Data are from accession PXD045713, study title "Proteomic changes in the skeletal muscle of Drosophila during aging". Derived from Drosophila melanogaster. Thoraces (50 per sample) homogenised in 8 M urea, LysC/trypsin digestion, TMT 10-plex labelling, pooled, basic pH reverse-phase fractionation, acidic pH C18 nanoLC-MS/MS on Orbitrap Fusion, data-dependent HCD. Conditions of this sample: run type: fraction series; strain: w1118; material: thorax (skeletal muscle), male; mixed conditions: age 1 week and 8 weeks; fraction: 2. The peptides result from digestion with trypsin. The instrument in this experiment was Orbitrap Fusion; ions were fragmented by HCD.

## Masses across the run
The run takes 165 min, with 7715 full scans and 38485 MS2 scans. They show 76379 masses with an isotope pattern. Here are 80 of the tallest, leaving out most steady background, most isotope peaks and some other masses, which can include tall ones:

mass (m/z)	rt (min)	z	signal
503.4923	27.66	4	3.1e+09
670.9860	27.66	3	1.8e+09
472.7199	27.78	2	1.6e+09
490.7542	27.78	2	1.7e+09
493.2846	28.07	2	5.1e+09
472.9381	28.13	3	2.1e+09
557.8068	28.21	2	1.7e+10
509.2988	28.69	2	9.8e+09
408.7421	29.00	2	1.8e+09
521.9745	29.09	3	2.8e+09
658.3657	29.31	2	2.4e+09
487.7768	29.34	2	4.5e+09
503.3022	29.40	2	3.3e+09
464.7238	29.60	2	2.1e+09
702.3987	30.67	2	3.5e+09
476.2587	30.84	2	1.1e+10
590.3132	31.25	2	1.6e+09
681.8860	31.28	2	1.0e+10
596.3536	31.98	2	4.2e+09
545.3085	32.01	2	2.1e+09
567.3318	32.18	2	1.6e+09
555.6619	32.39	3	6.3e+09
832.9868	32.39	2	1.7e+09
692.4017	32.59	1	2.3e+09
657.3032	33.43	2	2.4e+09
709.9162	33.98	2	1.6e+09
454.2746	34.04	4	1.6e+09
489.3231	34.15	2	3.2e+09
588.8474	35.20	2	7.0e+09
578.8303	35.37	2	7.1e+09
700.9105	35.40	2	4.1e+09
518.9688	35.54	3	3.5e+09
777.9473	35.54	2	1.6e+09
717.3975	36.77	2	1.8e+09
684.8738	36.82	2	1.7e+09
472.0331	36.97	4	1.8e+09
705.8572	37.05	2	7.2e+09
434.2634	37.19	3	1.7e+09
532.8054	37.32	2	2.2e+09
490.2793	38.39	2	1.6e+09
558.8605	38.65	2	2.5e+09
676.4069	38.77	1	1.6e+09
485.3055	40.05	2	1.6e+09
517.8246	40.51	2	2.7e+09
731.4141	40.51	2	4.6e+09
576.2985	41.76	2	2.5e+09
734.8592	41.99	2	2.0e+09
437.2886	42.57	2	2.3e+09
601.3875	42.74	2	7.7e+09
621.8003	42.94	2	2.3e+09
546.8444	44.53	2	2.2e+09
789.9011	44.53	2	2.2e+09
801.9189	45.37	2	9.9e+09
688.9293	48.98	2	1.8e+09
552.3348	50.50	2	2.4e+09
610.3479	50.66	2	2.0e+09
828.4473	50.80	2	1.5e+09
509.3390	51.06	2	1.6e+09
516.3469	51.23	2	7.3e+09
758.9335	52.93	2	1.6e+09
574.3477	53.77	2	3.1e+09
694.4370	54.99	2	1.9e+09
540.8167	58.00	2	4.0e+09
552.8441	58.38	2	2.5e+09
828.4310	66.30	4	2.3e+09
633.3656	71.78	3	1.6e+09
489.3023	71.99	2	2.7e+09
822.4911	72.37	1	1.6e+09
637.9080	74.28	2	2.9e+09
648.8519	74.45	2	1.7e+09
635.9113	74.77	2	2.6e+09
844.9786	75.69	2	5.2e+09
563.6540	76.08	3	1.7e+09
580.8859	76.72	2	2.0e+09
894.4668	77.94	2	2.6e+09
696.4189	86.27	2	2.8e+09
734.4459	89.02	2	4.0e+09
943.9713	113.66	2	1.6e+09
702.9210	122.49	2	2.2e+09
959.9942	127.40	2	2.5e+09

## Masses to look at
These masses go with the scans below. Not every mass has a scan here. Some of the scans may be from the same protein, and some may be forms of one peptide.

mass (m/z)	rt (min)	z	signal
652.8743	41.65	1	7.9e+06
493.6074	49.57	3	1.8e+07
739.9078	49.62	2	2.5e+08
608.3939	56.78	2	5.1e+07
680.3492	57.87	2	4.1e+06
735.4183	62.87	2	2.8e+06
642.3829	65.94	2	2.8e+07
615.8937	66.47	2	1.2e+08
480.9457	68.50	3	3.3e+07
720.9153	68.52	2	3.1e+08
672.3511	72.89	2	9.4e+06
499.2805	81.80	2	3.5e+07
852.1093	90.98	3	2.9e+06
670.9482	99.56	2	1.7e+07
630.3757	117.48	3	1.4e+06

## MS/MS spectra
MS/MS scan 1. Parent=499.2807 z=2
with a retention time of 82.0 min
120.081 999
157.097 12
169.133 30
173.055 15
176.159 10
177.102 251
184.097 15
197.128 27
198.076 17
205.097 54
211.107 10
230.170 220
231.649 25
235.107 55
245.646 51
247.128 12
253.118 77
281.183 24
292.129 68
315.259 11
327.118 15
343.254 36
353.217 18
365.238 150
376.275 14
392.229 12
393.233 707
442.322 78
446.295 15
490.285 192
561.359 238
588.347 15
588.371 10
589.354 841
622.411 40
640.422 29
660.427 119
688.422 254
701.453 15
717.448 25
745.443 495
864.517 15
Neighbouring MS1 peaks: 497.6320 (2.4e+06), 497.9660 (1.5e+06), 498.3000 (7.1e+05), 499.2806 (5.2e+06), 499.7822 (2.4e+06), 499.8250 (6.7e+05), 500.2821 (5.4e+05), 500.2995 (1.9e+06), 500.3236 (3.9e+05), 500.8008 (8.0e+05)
Matched peaks: y2 +FS = 253.118 | b1 +[+229.1629]-Y = 393.233 | b2 +P = 490.285 | b3 +V = 589.354 | b4 +V = 688.422 | b5 +G = 745.443 | y2-H2O = 235.107 | y3-H2O = 292.129 | a1 = 365.238 | a3 = 561.359 | a4 = 660.427 | a5 = 717.448 | internal VG = 157.097 | internal PV-CO = 169.133 | internal GF-CO = 177.102 | internal PV = 197.128 | internal GF = 205.097 | internal PVVG = 353.217 | Imm-F = 120.081 | intact tag = 230.170
Possible sequences:
1. [+229.1629]-YPVVGFS, 0.55
2. something else, 0.45

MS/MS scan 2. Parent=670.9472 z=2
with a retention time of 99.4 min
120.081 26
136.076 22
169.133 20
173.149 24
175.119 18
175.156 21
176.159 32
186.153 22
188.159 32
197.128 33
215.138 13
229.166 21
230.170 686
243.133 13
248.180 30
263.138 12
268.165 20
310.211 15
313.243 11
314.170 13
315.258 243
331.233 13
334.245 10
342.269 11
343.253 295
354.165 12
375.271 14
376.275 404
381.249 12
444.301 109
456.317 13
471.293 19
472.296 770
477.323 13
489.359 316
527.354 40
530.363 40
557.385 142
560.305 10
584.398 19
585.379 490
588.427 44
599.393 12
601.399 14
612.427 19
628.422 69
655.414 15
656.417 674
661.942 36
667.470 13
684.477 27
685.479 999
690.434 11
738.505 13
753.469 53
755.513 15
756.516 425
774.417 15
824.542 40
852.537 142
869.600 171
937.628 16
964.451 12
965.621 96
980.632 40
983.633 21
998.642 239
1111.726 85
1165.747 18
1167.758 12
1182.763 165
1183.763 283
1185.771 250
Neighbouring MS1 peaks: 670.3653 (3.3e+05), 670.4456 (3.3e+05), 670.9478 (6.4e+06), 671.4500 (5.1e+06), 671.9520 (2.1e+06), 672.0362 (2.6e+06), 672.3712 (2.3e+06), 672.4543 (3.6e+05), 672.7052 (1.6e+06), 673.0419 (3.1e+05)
Matched peaks: y1 +K[+229.1629] = 376.275 | y2 +L = 489.359 | y3 +V = 588.427 | y4 +P = 685.479 | y5 +A = 756.516 | y6 +I = 869.600 | y7 +E = 998.642 | b1 +[+229.1629]-I = 343.253 | b2 +E = 472.296 | b3 +I = 585.379 | b4 +A = 656.417 | b5 +P = 753.469 | b6 +V = 852.537 | b7 +L = 965.621 | y4-H2O = 667.470 | y7-H2O = 980.632 | a1 = 315.258 | a2 = 444.301 | a3 = 557.385 | a4 = 628.422 | a6 = 824.542 | a7 = 937.628 | prec-H2O++ = 661.942 | internal PV-CO = 169.133 | internal PV = 197.128 | internal EI-CO = 215.138 | internal EI = 243.133 | internal APV = 268.165 | internal PVL = 310.211 | internal EIA = 314.170 | internal IAPV = 381.249 | intact tag = 230.170
Possible sequences:
1. [+229.1629]-IEIAPVLK[+229.1629], 0.99

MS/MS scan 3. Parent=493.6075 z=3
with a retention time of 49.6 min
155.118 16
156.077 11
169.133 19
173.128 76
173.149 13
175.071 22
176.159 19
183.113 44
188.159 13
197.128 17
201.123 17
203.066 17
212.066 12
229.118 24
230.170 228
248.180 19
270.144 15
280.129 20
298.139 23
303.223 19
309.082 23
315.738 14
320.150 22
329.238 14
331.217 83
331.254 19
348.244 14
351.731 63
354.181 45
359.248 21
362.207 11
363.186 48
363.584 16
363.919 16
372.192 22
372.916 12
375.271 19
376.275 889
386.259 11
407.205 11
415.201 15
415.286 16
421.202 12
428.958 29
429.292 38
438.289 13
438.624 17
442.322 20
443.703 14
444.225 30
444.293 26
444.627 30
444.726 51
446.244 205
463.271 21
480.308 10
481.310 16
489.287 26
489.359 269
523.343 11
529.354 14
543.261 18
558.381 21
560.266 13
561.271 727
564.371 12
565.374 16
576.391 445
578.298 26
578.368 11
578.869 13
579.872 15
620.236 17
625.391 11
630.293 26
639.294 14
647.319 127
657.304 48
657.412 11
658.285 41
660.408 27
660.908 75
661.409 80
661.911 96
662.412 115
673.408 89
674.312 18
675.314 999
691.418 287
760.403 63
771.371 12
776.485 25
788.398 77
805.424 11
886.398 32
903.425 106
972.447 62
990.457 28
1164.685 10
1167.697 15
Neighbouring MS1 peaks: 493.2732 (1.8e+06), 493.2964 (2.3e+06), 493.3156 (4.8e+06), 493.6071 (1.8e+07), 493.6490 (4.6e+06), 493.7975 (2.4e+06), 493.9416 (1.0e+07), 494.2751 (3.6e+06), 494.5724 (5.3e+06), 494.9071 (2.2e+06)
Matched peaks: y1 +K[+229.1629] = 376.275 | y2 +L = 489.359 | y3 +S = 576.391 | y4 +D = 691.418 | b1 +[+229.1629]-T = 331.217 | b2 +D = 446.244 | b3 +D = 561.271 | b4 +N = 675.314 | b5 +L = 788.398 | b6 +D = 903.425 | b7 +S = 990.457 | y1-NH3 = 359.248 | y3-H2O = 558.381 | y4-H2O = 673.408 | b3-H2O = 543.261 | b4-H2O = 657.304 | b4-NH3 = 658.285 | b5-NH3 = 771.371 | b6-NH3 = 886.398 | b7-H2O = 972.447 | a1 = 303.223 | a4 = 647.319 | a5 = 760.403 | internal SL-CO = 173.128 | internal DS-CO = 175.071 | internal SL-H2O = 183.113 | internal SL = 201.123 | internal DS = 203.066 | internal LD = 229.118 | intact tag = 230.170
Possible sequences:
1. [+229.1629]-TDDNLDSLK[+229.1629], 0.99

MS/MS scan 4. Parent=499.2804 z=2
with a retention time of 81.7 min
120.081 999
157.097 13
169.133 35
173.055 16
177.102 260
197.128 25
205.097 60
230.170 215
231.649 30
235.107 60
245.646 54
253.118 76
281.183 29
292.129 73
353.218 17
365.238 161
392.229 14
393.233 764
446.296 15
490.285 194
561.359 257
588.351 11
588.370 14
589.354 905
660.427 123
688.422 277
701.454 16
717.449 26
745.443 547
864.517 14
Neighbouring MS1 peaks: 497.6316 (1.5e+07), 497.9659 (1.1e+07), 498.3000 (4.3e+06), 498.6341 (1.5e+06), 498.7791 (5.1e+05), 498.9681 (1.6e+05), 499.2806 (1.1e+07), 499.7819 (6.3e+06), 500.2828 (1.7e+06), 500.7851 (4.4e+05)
Matched peaks: y2 +FS = 253.118 | b1 +[+229.1629]-Y = 393.233 | b2 +P = 490.285 | b3 +V = 589.354 | b4 +V = 688.422 | b5 +G = 745.443 | y2-H2O = 235.107 | y3-H2O = 292.129 | a1 = 365.238 | a3 = 561.359 | a4 = 660.427 | a5 = 717.449 | internal VG = 157.097 | internal PV-CO = 169.133 | internal GF-CO = 177.102 | internal PV = 197.128 | internal GF = 205.097 | internal PVVG = 353.218 | Imm-F = 120.081 | intact tag = 230.170
Possible sequences:
1. [+229.1629]-YPVVGFS, 0.70
2. something else, 0.30

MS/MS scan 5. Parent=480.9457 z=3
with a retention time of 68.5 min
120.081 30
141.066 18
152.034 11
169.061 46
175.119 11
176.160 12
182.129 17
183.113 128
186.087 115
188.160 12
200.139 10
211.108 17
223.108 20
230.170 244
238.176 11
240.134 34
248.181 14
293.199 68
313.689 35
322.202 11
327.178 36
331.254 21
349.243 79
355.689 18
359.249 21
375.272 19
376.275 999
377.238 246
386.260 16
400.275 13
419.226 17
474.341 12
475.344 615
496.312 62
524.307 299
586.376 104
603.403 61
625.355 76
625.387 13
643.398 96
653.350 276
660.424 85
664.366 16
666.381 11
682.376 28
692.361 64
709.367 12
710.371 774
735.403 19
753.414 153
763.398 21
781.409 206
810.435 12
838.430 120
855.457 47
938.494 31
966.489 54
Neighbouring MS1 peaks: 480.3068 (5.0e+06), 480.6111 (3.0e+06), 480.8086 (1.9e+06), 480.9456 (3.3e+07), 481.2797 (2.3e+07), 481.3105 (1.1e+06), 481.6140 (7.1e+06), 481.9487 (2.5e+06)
Matched peaks: y1 +K[+229.1629] = 376.275 | y2 +V = 475.344 | y2++ = 238.176 | y3 +Q = 603.403 | y4 +G = 660.424 | b1 +[+229.1629]-F = 377.238 | b2 +F = 524.307 | b3 +E = 653.350 | b4 +G = 710.371 | b5 +A = 781.409 | b6 +G = 838.430 | b7 +Q = 966.489 | y1-NH3 = 359.249 | y3-NH3 = 586.376 | y4-NH3 = 643.398 | y4-NH3++ = 322.202 | b4-H2O = 692.361 | b5-H2O = 763.398 | a1 = 349.243 | a2 = 496.312 | a3 = 625.355 | a4 = 682.376 | a5 = 753.414 | a6 = 810.435 | a7 = 938.494 | internal GQ = 186.087 | Imm-F = 120.081 | intact tag = 230.170
Possible sequences:
1. [+229.1629]-FFEGAGQVK[+229.1629], 0.99

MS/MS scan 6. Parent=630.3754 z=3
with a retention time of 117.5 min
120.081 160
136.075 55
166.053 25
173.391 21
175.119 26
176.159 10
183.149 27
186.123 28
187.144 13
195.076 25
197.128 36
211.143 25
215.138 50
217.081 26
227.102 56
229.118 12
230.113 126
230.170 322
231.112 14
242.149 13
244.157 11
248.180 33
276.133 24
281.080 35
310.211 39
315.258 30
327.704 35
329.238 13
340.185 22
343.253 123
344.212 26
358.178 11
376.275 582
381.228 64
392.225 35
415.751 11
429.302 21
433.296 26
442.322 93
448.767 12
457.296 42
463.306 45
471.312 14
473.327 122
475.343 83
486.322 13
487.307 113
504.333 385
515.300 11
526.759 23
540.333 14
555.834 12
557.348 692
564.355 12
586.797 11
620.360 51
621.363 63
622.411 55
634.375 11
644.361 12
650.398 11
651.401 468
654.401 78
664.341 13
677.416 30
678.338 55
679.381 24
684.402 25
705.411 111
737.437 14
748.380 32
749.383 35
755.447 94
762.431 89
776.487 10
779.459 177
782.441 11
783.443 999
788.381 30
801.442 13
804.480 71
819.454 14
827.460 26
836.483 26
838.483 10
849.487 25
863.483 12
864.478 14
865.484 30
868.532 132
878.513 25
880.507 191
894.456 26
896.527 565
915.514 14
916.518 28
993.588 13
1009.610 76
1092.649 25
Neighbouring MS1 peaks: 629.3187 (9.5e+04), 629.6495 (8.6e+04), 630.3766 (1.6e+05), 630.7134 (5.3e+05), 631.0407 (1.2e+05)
Matched peaks: y1 +K[+229.1629] = 376.275 | y2 +Q = 504.333 | y3 +F = 651.401 | y4 +Q = 779.459 | y5 +T = 880.507 | y6 +I = 993.588 | b1 +[+229.1629]-L = 343.253 | b2 +V = 442.322 | b3 +D = 557.348 | b4 +P = 654.401 | b5 +E = 783.443 | b6 +L = 896.527 | b7 +I = 1009.610 | y2-H2O = 486.322 | y2-NH3 = 487.307 | y2-NH3++ = 244.157 | y3-NH3 = 634.375 | y4-NH3 = 762.431 | y5-NH3 = 863.483 | b6-H2O = 878.513 | b8-H2O = 1092.649 | a1 = 315.258 | a5 = 755.447 | a6 = 868.532 | internal IT-CO = 187.144 | internal IT-H2O = 197.128 | internal IT = 215.138 | internal PE = 227.102 | internal TQ = 230.113 | internal QF = 276.133 | internal PEL = 340.185 | Imm-F = 120.081 | intact tag = 230.170
Possible sequences:
1. [+229.1629]-LVDPELITQFQK[+229.1629], 0.99

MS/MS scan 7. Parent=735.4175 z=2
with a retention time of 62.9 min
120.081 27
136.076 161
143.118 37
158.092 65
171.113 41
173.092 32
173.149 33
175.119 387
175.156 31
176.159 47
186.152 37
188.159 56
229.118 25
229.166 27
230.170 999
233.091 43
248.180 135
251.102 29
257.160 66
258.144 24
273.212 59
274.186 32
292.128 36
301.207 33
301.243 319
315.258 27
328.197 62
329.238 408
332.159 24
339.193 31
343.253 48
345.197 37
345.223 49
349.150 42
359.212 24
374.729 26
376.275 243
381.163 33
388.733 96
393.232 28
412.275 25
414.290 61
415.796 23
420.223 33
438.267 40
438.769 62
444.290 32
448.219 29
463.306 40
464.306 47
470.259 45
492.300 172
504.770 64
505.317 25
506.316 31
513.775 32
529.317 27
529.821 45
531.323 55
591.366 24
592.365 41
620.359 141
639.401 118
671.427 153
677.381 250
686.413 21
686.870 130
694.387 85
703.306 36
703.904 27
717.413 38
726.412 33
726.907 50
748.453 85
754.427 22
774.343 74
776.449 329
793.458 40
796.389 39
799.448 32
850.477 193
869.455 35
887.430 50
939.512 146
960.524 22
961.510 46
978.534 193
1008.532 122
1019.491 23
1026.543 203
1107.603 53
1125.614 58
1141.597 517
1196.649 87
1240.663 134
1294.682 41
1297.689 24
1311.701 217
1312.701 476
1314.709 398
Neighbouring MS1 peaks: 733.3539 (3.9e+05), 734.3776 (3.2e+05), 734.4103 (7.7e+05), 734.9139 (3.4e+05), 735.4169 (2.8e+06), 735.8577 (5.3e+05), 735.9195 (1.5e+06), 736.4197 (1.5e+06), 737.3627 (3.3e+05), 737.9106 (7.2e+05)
Matched peaks: y1 +R = 175.119 | y2 +V = 274.186 | y3 +A = 345.223 | y4 +V = 444.290 | y5 +S = 531.323 | y6 +Y = 694.387 | y7 +V = 793.458 | y8 +G = 850.477 | y9 +Q = 978.534 | y10 +Y = 1141.597 | b1 +[+229.1629]-V = 329.238 | b2 +Y = 492.300 | b3 +Q = 620.359 | b4 +G = 677.381 | b5 +V = 776.449 | b6 +Y = 939.512 | b7 +S = 1026.543 | b8 +V = 1125.614 | b9 +A = 1196.649 | y1-NH3 = 158.092 | y2-NH3 = 257.160 | y3-NH3 = 328.197 | y9-H2O = 960.524 | y9-NH3 = 961.510 | b7-H2O = 1008.532 | b8-H2O = 1107.603 | a1 = 301.243 | a2 = 464.306 | a3 = 592.365 | a5 = 748.453 | prec-H2O++ = 726.412 | prec-NH3++ = 726.907 | internal VA-CO = 143.118 | internal VA = 171.113 | internal YS-H2O = 233.091 | internal YS = 251.102 | internal SVA = 258.144 | internal YQ = 292.128 | internal YQG = 349.150 | internal YQGV = 448.219 | Imm-Y = 136.076 | intact tag = 230.170
Possible sequences:
1. [+229.1629]-VYQGVYSVAVR, 0.99

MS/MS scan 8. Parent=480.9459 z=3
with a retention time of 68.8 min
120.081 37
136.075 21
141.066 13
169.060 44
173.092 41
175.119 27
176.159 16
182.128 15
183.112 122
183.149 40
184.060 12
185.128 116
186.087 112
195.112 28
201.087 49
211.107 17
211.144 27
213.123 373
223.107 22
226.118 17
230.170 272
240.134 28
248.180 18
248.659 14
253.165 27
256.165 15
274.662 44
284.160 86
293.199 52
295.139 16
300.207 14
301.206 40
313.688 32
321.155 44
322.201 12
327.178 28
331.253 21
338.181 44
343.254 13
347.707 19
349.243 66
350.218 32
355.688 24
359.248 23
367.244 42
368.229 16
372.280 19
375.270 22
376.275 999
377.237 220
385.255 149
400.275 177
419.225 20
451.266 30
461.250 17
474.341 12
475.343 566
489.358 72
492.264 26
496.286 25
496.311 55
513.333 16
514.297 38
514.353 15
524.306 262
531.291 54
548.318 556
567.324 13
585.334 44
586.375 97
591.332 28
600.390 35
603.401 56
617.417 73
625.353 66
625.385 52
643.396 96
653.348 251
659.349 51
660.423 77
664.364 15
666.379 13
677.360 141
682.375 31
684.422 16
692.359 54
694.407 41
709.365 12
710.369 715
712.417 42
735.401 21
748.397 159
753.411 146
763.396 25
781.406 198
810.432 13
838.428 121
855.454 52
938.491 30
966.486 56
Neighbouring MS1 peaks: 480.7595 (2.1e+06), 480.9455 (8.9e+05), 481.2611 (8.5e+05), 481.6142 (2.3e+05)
Same precursor as scan 5 and at about the same time. Recurring here: scan 5's b4, b5, b6, b7, y1, y2, y3 and y4.
Matched peaks: y1 +K[+229.1629] = 376.275 | y2 +V = 475.343 | y3 +Q = 603.401 | y4 +G = 660.423 | b1 +[+229.1629]-F = 377.237 | b2 +F = 524.306 | b3 +E = 653.348 | b4 +G = 710.369 | b5 +A = 781.406 | b6 +G = 838.428 | b7 +Q = 966.486 | y1-NH3 = 359.248 | y3-NH3 = 586.375 | y4-NH3 = 643.396 | y4-NH3++ = 322.201 | b4-H2O = 692.359 | b5-H2O = 763.396 | a1 = 349.243 | a2 = 496.311 | a3 = 625.353 | a4 = 682.375 | a5 = 753.411 | a6 = 810.432 | a7 = 938.491 | internal GQ = 186.087 | Imm-F = 120.081 | intact tag = 230.170
Possible sequences:
1. [+229.1629]-FFEGAGQVK[+229.1629], 0.99

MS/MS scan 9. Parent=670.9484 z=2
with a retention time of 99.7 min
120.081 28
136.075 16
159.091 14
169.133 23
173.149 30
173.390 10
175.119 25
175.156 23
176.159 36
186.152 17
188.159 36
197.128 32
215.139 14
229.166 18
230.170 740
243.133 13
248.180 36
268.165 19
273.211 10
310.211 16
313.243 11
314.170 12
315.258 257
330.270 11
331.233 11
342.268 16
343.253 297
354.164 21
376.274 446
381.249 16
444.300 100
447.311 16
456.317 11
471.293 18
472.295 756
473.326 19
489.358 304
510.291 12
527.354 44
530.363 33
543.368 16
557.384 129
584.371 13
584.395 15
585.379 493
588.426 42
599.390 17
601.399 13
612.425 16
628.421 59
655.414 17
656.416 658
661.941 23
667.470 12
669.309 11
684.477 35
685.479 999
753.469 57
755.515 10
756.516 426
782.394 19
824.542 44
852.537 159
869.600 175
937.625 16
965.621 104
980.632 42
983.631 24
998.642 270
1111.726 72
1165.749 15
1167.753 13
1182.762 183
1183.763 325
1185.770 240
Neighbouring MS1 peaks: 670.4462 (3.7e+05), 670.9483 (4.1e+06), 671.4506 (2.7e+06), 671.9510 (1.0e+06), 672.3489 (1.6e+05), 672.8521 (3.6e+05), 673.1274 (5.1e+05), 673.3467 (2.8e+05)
The same precursor as scan 2 and at about the same time. The peaks in common include scan 2's b7, y1, y2, y3, y4, y5, y6 and y7.
Matched peaks: y1 +K[+229.1629] = 376.274 | y2 +L = 489.358 | y3 +V = 588.426 | y4 +P = 685.479 | y5 +A = 756.516 | y6 +I = 869.600 | y7 +E = 998.642 | b1 +[+229.1629]-I = 343.253 | b2 +E = 472.295 | b3 +I = 585.379 | b4 +A = 656.416 | b5 +P = 753.469 | b6 +V = 852.537 | b7 +L = 965.621 | y4-H2O = 667.470 | y7-H2O = 980.632 | a1 = 315.258 | a2 = 444.300 | a3 = 557.384 | a4 = 628.421 | a6 = 824.542 | a7 = 937.625 | prec-H2O++ = 661.941 | internal PV-CO = 169.133 | internal PV = 197.128 | internal EI-CO = 215.139 | internal EI = 243.133 | internal APV = 268.165 | internal PVL = 310.211 | internal EIA = 314.170 | internal IAPV = 381.249 | intact tag = 230.170
Possible sequences:
1. [+229.1629]-IEIAPVLK[+229.1629], 0.99

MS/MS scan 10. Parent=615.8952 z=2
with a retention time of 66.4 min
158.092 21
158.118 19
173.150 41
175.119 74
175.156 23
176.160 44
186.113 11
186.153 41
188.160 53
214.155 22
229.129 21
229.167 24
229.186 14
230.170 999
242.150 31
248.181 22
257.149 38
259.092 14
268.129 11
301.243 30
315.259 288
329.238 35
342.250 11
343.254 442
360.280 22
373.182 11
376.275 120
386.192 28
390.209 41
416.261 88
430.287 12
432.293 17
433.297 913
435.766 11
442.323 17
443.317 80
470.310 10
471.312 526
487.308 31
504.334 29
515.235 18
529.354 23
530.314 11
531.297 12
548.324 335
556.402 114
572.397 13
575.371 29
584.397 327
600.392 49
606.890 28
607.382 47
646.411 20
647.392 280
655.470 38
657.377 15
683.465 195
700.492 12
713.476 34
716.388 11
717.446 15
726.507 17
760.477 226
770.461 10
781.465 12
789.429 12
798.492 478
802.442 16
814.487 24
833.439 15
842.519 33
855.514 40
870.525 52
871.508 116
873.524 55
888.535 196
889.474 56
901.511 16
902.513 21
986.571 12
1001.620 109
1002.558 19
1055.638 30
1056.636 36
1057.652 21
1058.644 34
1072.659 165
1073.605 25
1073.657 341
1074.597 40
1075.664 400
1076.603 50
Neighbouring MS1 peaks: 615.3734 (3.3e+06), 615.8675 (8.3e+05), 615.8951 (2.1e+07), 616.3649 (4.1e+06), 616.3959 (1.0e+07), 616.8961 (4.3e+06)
Matched peaks: y1 +K[+229.1629] = 376.275 | y2 +G = 433.297 | y3 +D = 548.324 | y4 +V = 647.392 | y5 +L = 760.477 | y6 +Q = 888.535 | b1 +[+229.1629]-L = 343.254 | b2 +Q = 471.312 | b3 +L = 584.397 | b4 +V = 683.465 | b5 +D = 798.492 | b6 +G = 855.514 | y3-H2O = 530.314 | y3-NH3 = 531.297 | y6-H2O = 870.525 | y6-NH3 = 871.508 | y6-H2O++ = 435.766 | b5-NH3 = 781.465 | a1 = 315.259 | a2 = 443.317 | a3 = 556.402 | a4 = 655.470 | prec-H2O++ = 606.890 | prec-NH3++ = 607.382 | internal QL-CO = 214.155 | internal QL = 242.150 | intact tag = 230.170
Possible sequences:
1. [+229.1629]-LQLVDGK[+229.1629], 0.99

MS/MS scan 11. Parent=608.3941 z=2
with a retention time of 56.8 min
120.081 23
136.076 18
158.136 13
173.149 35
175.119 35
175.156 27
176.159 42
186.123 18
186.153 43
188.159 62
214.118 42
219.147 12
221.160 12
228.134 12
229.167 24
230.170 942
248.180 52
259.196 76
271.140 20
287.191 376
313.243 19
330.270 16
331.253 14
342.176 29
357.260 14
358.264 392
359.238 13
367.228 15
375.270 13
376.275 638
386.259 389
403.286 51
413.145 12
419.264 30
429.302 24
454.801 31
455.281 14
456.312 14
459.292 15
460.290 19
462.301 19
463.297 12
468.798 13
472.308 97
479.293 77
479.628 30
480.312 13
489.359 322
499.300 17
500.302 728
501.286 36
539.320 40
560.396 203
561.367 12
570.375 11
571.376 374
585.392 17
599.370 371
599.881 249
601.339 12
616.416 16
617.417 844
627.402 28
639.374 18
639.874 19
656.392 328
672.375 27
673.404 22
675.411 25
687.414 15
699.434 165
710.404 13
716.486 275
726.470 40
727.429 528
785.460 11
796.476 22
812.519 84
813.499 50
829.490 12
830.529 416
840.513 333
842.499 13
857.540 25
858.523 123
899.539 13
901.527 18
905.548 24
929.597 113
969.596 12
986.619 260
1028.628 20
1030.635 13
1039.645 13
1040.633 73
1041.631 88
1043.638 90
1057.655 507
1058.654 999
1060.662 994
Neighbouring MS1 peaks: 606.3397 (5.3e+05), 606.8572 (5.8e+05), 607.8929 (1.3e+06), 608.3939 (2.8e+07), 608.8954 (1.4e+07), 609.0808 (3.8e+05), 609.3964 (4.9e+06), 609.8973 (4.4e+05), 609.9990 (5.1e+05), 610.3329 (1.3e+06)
Matched peaks: y1 +K[+229.1629] = 376.275 | y2 +L = 489.359 | y3 +A = 560.396 | y4 +G = 617.417 | y5 +V = 716.486 | y6 +N = 830.529 | y7 +V = 929.597 | b1 +[+229.1629]-G = 287.191 | b2 +V = 386.259 | b3 +N = 500.302 | b4 +V = 599.370 | b5 +G = 656.392 | b6 +A = 727.429 | b7 +L = 840.513 | y6-NH3 = 813.499 | b6-NH3 = 710.404 | a1 = 259.196 | a2 = 358.264 | a3 = 472.308 | a4 = 571.376 | a6 = 699.434 | a7 = 812.519 | prec-NH3++ = 599.881 | internal VN-CO = 186.123 | internal VN = 214.118 | internal VGA = 228.134 | internal NVG = 271.140 | internal NVGA = 342.176 | intact tag = 230.170
Possible sequences:
1. [+229.1629]-GVNVGALK[+229.1629], 0.99

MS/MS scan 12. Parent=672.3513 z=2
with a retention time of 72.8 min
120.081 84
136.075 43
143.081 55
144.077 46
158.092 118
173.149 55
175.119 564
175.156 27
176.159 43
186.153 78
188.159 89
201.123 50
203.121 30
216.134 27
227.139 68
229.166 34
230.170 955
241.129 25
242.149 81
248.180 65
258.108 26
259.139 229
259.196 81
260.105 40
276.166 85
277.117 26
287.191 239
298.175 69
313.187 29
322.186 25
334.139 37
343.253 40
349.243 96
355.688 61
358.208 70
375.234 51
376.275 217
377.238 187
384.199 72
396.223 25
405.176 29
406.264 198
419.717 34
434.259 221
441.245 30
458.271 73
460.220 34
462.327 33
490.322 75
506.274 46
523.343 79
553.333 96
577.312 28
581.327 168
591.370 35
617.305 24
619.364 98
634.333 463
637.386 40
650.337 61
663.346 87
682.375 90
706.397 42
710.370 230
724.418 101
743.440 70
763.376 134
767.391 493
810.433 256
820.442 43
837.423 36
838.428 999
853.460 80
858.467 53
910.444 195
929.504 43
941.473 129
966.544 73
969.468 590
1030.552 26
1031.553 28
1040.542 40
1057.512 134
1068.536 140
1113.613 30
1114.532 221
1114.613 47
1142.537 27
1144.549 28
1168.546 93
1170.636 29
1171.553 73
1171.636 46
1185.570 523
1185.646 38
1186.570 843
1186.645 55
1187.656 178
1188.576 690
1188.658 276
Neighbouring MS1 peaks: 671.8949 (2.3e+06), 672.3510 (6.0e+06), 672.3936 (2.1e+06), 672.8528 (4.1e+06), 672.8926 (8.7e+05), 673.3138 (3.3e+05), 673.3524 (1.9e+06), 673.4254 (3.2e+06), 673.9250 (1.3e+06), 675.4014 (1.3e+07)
Matched peaks: y1 +R = 175.119 | y2 +T = 276.166 | y3 +V = 375.234 | y4 +M = 506.274 | y5 +A = 577.312 | y6 +G = 634.333 | y7 +E = 763.376 | y8 +F = 910.444 | y9 +F = 1057.512 | b1 +[+229.1629]-G = 287.191 | b2 +F = 434.259 | b3 +F = 581.327 | b4 +E = 710.370 | b5 +G = 767.391 | b6 +A = 838.428 | b7 +M = 969.468 | b8 +V = 1068.536 | y1-NH3 = 158.092 | y2-NH3 = 259.139 | y3-NH3 = 358.208 | y6-NH3 = 617.305 | a1 = 259.196 | a2 = 406.264 | a3 = 553.333 | a4 = 682.375 | a6 = 810.433 | a7 = 941.473 | a8 = 1040.542 | prec-H2O++ = 663.346 | internal VT = 201.123 | internal EGA = 258.108 | internal GAM = 260.105 | internal FE = 277.117 | internal FEG = 334.139 | internal FEGA = 405.176 | Imm-F = 120.081 | intact tag = 230.170
Possible sequences:
1. [+229.1629]-GFFEGAMVTR, 0.99

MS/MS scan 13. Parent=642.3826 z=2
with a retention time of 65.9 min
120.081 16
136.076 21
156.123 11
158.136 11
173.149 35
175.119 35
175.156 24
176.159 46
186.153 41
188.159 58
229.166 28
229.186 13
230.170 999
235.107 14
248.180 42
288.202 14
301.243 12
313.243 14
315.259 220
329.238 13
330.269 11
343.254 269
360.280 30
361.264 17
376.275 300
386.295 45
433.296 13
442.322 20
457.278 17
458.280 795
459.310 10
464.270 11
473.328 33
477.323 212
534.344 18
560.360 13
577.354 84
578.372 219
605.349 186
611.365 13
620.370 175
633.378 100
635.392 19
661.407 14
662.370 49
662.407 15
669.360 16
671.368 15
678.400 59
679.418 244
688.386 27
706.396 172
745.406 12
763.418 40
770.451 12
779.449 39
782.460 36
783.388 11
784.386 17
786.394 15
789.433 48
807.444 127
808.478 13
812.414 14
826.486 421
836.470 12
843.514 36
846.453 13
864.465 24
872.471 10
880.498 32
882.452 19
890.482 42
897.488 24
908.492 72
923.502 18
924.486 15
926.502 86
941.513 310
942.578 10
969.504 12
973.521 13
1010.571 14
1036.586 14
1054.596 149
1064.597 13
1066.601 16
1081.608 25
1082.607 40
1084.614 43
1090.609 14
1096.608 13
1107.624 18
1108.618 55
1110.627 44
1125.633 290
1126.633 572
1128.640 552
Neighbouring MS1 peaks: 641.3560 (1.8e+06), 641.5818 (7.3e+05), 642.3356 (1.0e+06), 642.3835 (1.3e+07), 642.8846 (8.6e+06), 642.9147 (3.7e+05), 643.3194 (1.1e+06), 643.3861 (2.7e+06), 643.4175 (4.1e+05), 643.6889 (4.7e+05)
Matched peaks: y1 +K[+229.1629] = 376.275 | y2 +T = 477.323 | y3 +T = 578.372 | y4 +T = 679.418 | y5 +F = 826.486 | y6 +D = 941.513 | b1 +[+229.1629]-L = 343.254 | b2 +D = 458.280 | b3 +F = 605.349 | b4 +T = 706.396 | b5 +T = 807.444 | b6 +T = 908.492 | y2-H2O = 459.310 | y3-H2O = 560.360 | y4-H2O = 661.407 | y5-H2O = 808.478 | y6-H2O = 923.502 | y6-NH3 = 924.486 | b4-H2O = 688.386 | b5-H2O = 789.433 | b6-H2O = 890.482 | a1 = 315.259 | a3 = 577.354 | a4 = 678.400 | a5 = 779.449 | a6 = 880.498 | prec-H2O++ = 633.378 | Imm-F = 120.081 | intact tag = 230.170
Possible sequences:
1. [+229.1629]-LDFTTTK[+229.1629], 0.99

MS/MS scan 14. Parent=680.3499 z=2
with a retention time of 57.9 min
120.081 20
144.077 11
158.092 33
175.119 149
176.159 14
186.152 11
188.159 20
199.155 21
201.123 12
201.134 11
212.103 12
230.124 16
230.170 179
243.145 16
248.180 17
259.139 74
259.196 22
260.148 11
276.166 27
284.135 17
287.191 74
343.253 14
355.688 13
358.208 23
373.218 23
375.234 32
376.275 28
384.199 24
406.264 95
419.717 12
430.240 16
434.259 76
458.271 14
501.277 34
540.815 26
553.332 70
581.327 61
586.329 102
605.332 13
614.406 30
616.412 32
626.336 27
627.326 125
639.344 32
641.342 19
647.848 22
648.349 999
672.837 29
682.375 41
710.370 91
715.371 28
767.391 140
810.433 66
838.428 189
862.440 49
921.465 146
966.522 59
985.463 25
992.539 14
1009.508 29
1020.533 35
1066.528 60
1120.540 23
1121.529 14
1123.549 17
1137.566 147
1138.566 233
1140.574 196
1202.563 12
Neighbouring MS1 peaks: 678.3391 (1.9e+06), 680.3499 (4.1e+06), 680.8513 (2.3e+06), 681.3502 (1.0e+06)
Relative to scan 12, the neutral mass is about 16.00 Da heavier. The peaks in common include scan 12's b2, b3, b4, b5, b6, y1, y2 and y3. Moved by the same mass: scan 12's b7 to 985.463.
Matched peaks: y1 +R = 175.119 | y2 +T = 276.166 | y3 +V = 375.234 | b1 +[+229.1629]-G = 287.191 | b2 +F = 434.259 | b3 +F = 581.327 | b4 +E = 710.370 | b5 +G = 767.391 | b6 +A = 838.428 | b7 +M[+15.9949] = 985.463 | y1-NH3 = 158.092 | y2-NH3 = 259.139 | y3-NH3 = 358.208 | y4-CH4SO = 458.271 | y6-CH4SO = 586.329 | y7-CH4SO = 715.371 | y8-CH4SO = 862.440 | y9-CH4SO = 1009.508 | b7-CH4SO = 921.465 | b8-CH4SO = 1020.533 | b8-H2O = 1066.528 | a1 = 259.196 | a2 = 406.264 | a3 = 553.332 | a4 = 682.375 | a6 = 810.433 | prec-CH4SO++ = 648.349 | Imm-F = 120.081 | intact tag = 230.170
Possible sequences:
1. [+229.1629]-GFFEGAM[+15.9949]VTR, 0.99

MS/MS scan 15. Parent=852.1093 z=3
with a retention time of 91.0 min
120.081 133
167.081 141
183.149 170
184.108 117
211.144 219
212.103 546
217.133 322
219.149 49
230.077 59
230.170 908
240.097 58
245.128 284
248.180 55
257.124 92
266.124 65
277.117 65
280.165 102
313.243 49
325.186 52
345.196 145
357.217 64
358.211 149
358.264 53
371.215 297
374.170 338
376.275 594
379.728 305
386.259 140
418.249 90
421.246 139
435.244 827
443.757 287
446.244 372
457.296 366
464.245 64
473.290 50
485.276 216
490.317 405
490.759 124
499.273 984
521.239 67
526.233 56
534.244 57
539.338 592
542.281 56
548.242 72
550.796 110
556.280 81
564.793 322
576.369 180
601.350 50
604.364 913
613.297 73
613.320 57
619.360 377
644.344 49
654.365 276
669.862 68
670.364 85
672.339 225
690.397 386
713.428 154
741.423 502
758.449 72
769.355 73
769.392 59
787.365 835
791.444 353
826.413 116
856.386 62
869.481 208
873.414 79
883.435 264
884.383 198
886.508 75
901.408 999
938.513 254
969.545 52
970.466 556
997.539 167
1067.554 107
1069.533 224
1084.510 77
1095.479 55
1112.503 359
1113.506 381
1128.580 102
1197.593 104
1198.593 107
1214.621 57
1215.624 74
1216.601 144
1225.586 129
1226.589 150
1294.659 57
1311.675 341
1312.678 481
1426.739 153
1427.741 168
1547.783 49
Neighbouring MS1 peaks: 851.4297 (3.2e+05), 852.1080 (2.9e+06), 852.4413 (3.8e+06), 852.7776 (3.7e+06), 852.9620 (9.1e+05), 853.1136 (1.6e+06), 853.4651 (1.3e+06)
Matched peaks: y1 +K[+229.1629] = 376.275 | y2 +Y = 539.338 | y3 +D = 654.365 | y4 +D = 769.392 | y5 +G = 826.413 | y6 +G = 883.435 | y7 +S = 970.466 | y8 +V = 1069.533 | y9 +F = 1216.601 | y11 +PL = 1426.739 | b2 +[+229.1629]-GV = 386.259 | b3 +A = 457.296 | b4 +F = 604.364 | b5 +H = 741.423 | b5++ = 371.215 | b6 +Q = 869.481 | b6++ = 435.244 | b7 +Q = 997.539 | b7++ = 499.273 | b8 +M = 1128.580 | b8++ = 564.793 | b9++ +P = 613.320 | b10++ +L = 669.862 | y9-H2O = 1198.593 | y10-H2O = 1311.675 | b7-NH3++ = 490.759 | b8-NH3++ = 556.280 | a2 = 358.264 | a4 = 576.369 | a5 = 713.428 | a7 = 969.545 | internal PL-CO = 183.149 | internal PL = 211.144 | internal GGD = 230.077 | internal QQ = 257.124 | internal HQ = 266.124 | internal PLF = 358.211 | Imm-F = 120.081 | intact tag = 230.170 | b10++ 13C = 670.364 | y10-H2O 13C = 1312.678 | y11 13C = 1427.741
Possible sequences:
1. [+229.1629]-GVAFHQQMPLFVSGGDDYK[+229.1629], 0.99

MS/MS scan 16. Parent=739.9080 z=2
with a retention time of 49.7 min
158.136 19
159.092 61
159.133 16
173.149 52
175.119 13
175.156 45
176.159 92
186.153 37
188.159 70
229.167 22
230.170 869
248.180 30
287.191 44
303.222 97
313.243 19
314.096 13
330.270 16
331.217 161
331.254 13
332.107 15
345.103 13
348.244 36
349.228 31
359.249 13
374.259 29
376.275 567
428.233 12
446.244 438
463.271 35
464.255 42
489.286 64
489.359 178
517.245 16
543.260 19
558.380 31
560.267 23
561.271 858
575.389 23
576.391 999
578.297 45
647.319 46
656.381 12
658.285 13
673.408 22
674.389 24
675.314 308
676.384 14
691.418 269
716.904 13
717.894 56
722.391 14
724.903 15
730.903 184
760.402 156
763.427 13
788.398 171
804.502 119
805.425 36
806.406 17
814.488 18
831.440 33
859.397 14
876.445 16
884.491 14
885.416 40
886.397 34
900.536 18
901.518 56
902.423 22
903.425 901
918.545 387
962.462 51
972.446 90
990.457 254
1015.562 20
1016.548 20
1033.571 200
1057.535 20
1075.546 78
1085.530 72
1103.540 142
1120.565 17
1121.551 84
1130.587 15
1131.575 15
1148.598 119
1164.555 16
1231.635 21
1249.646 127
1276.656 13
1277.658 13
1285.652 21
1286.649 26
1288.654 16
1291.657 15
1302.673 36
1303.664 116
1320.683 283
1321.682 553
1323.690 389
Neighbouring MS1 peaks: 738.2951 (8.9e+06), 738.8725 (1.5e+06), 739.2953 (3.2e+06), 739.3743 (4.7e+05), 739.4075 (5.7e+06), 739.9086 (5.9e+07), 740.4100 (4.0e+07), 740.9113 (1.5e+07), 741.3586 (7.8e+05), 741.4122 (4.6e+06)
The same neutral mass as scan 3, at another charge and at about the same time. Shared peaks include that scan's b4, b5, b6, b7, y1, y2, y3 and y4.
Matched peaks: y1 +K[+229.1629] = 376.275 | y2 +L = 489.359 | y3 +S = 576.391 | y4 +D = 691.418 | y5 +L = 804.502 | y6 +N = 918.545 | y7 +D = 1033.571 | y8 +D = 1148.598 | b1 +[+229.1629]-T = 331.217 | b2 +D = 446.244 | b3 +D = 561.271 | b4 +N = 675.314 | b5 +L = 788.398 | b6 +D = 903.425 | b7 +S = 990.457 | b8 +L = 1103.540 | y1-NH3 = 359.249 | y3-H2O = 558.380 | y4-H2O = 673.408 | y4-NH3 = 674.389 | y6-H2O = 900.536 | y6-NH3 = 901.518 | y7-H2O = 1015.562 | y7-NH3 = 1016.548 | y8-H2O = 1130.587 | y8-NH3 = 1131.575 | b2-H2O = 428.233 | b3-H2O = 543.260 | b4-NH3 = 658.285 | b6-H2O = 885.416 | b6-NH3 = 886.397 | b7-H2O = 972.446 | b8-H2O = 1085.530 | a1 = 303.222 | a4 = 647.319 | a5 = 760.402 | a7 = 962.462 | a8 = 1075.546 | prec-H2O++ = 730.903 | internal DDN = 345.103 | intact tag = 230.170
Possible sequences:
1. [+229.1629]-TDDNLDSLK[+229.1629], 0.99

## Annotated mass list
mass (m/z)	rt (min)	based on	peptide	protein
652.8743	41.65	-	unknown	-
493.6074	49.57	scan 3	[+229.1629]-TDDNLDSLK[+229.1629]	IP15841p (Q29QY5)
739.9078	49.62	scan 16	[+229.1629]-TDDNLDSLK[+229.1629]	IP15841p (Q29QY5)
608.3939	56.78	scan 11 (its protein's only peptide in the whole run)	[+229.1629]-GVNVGALK[+229.1629]	EMC1 (rests on one peptide)
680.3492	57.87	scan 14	[+229.1629]-GFFEGAM[+15.9949]VTR	alphaCOP
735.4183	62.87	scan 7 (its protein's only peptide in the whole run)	[+229.1629]-VYQGVYSVAVR	Rpn7 (rests on one peptide)
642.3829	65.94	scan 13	[+229.1629]-LDFTTTK[+229.1629]	alphaCOP
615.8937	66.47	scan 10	[+229.1629]-LQLVDGK[+229.1629]	CG17726
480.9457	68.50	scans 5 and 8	[+229.1629]-FFEGAGQVK[+229.1629]	IP15841p (Q29QY5)
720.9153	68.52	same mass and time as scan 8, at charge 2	[+229.1629]-FFEGAGQVK[+229.1629]	IP15841p (Q29QY5)
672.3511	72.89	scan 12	[+229.1629]-GFFEGAMVTR	alphaCOP
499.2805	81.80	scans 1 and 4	[+229.1629]-YPVVGFS (uncertain)	CG17726, if the peptide is right
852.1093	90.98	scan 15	[+229.1629]-GVAFHQQMPLFVSGGDDYK[+229.1629]	alphaCOP
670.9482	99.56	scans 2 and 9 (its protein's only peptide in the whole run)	[+229.1629]-IEIAPVLK[+229.1629]	Osbp (rests on one peptide)
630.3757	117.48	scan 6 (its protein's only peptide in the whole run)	[+229.1629]-LVDPELITQFQK[+229.1629]	Mettl3 (rests on one peptide)

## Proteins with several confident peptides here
- Scans 3, 5, 8 and 16: 2 peptides of IP15841p (Q29QY5). These scans cover residues 108-116 and 132-140 of its 164 residues.
- Scans 12, 13, 14 and 15: 3 peptides of Coatomer subunit alpha (alphaCOP, O77285). These scans cover residues 56-74, 347-353 and 815-824 of its 1234 residues.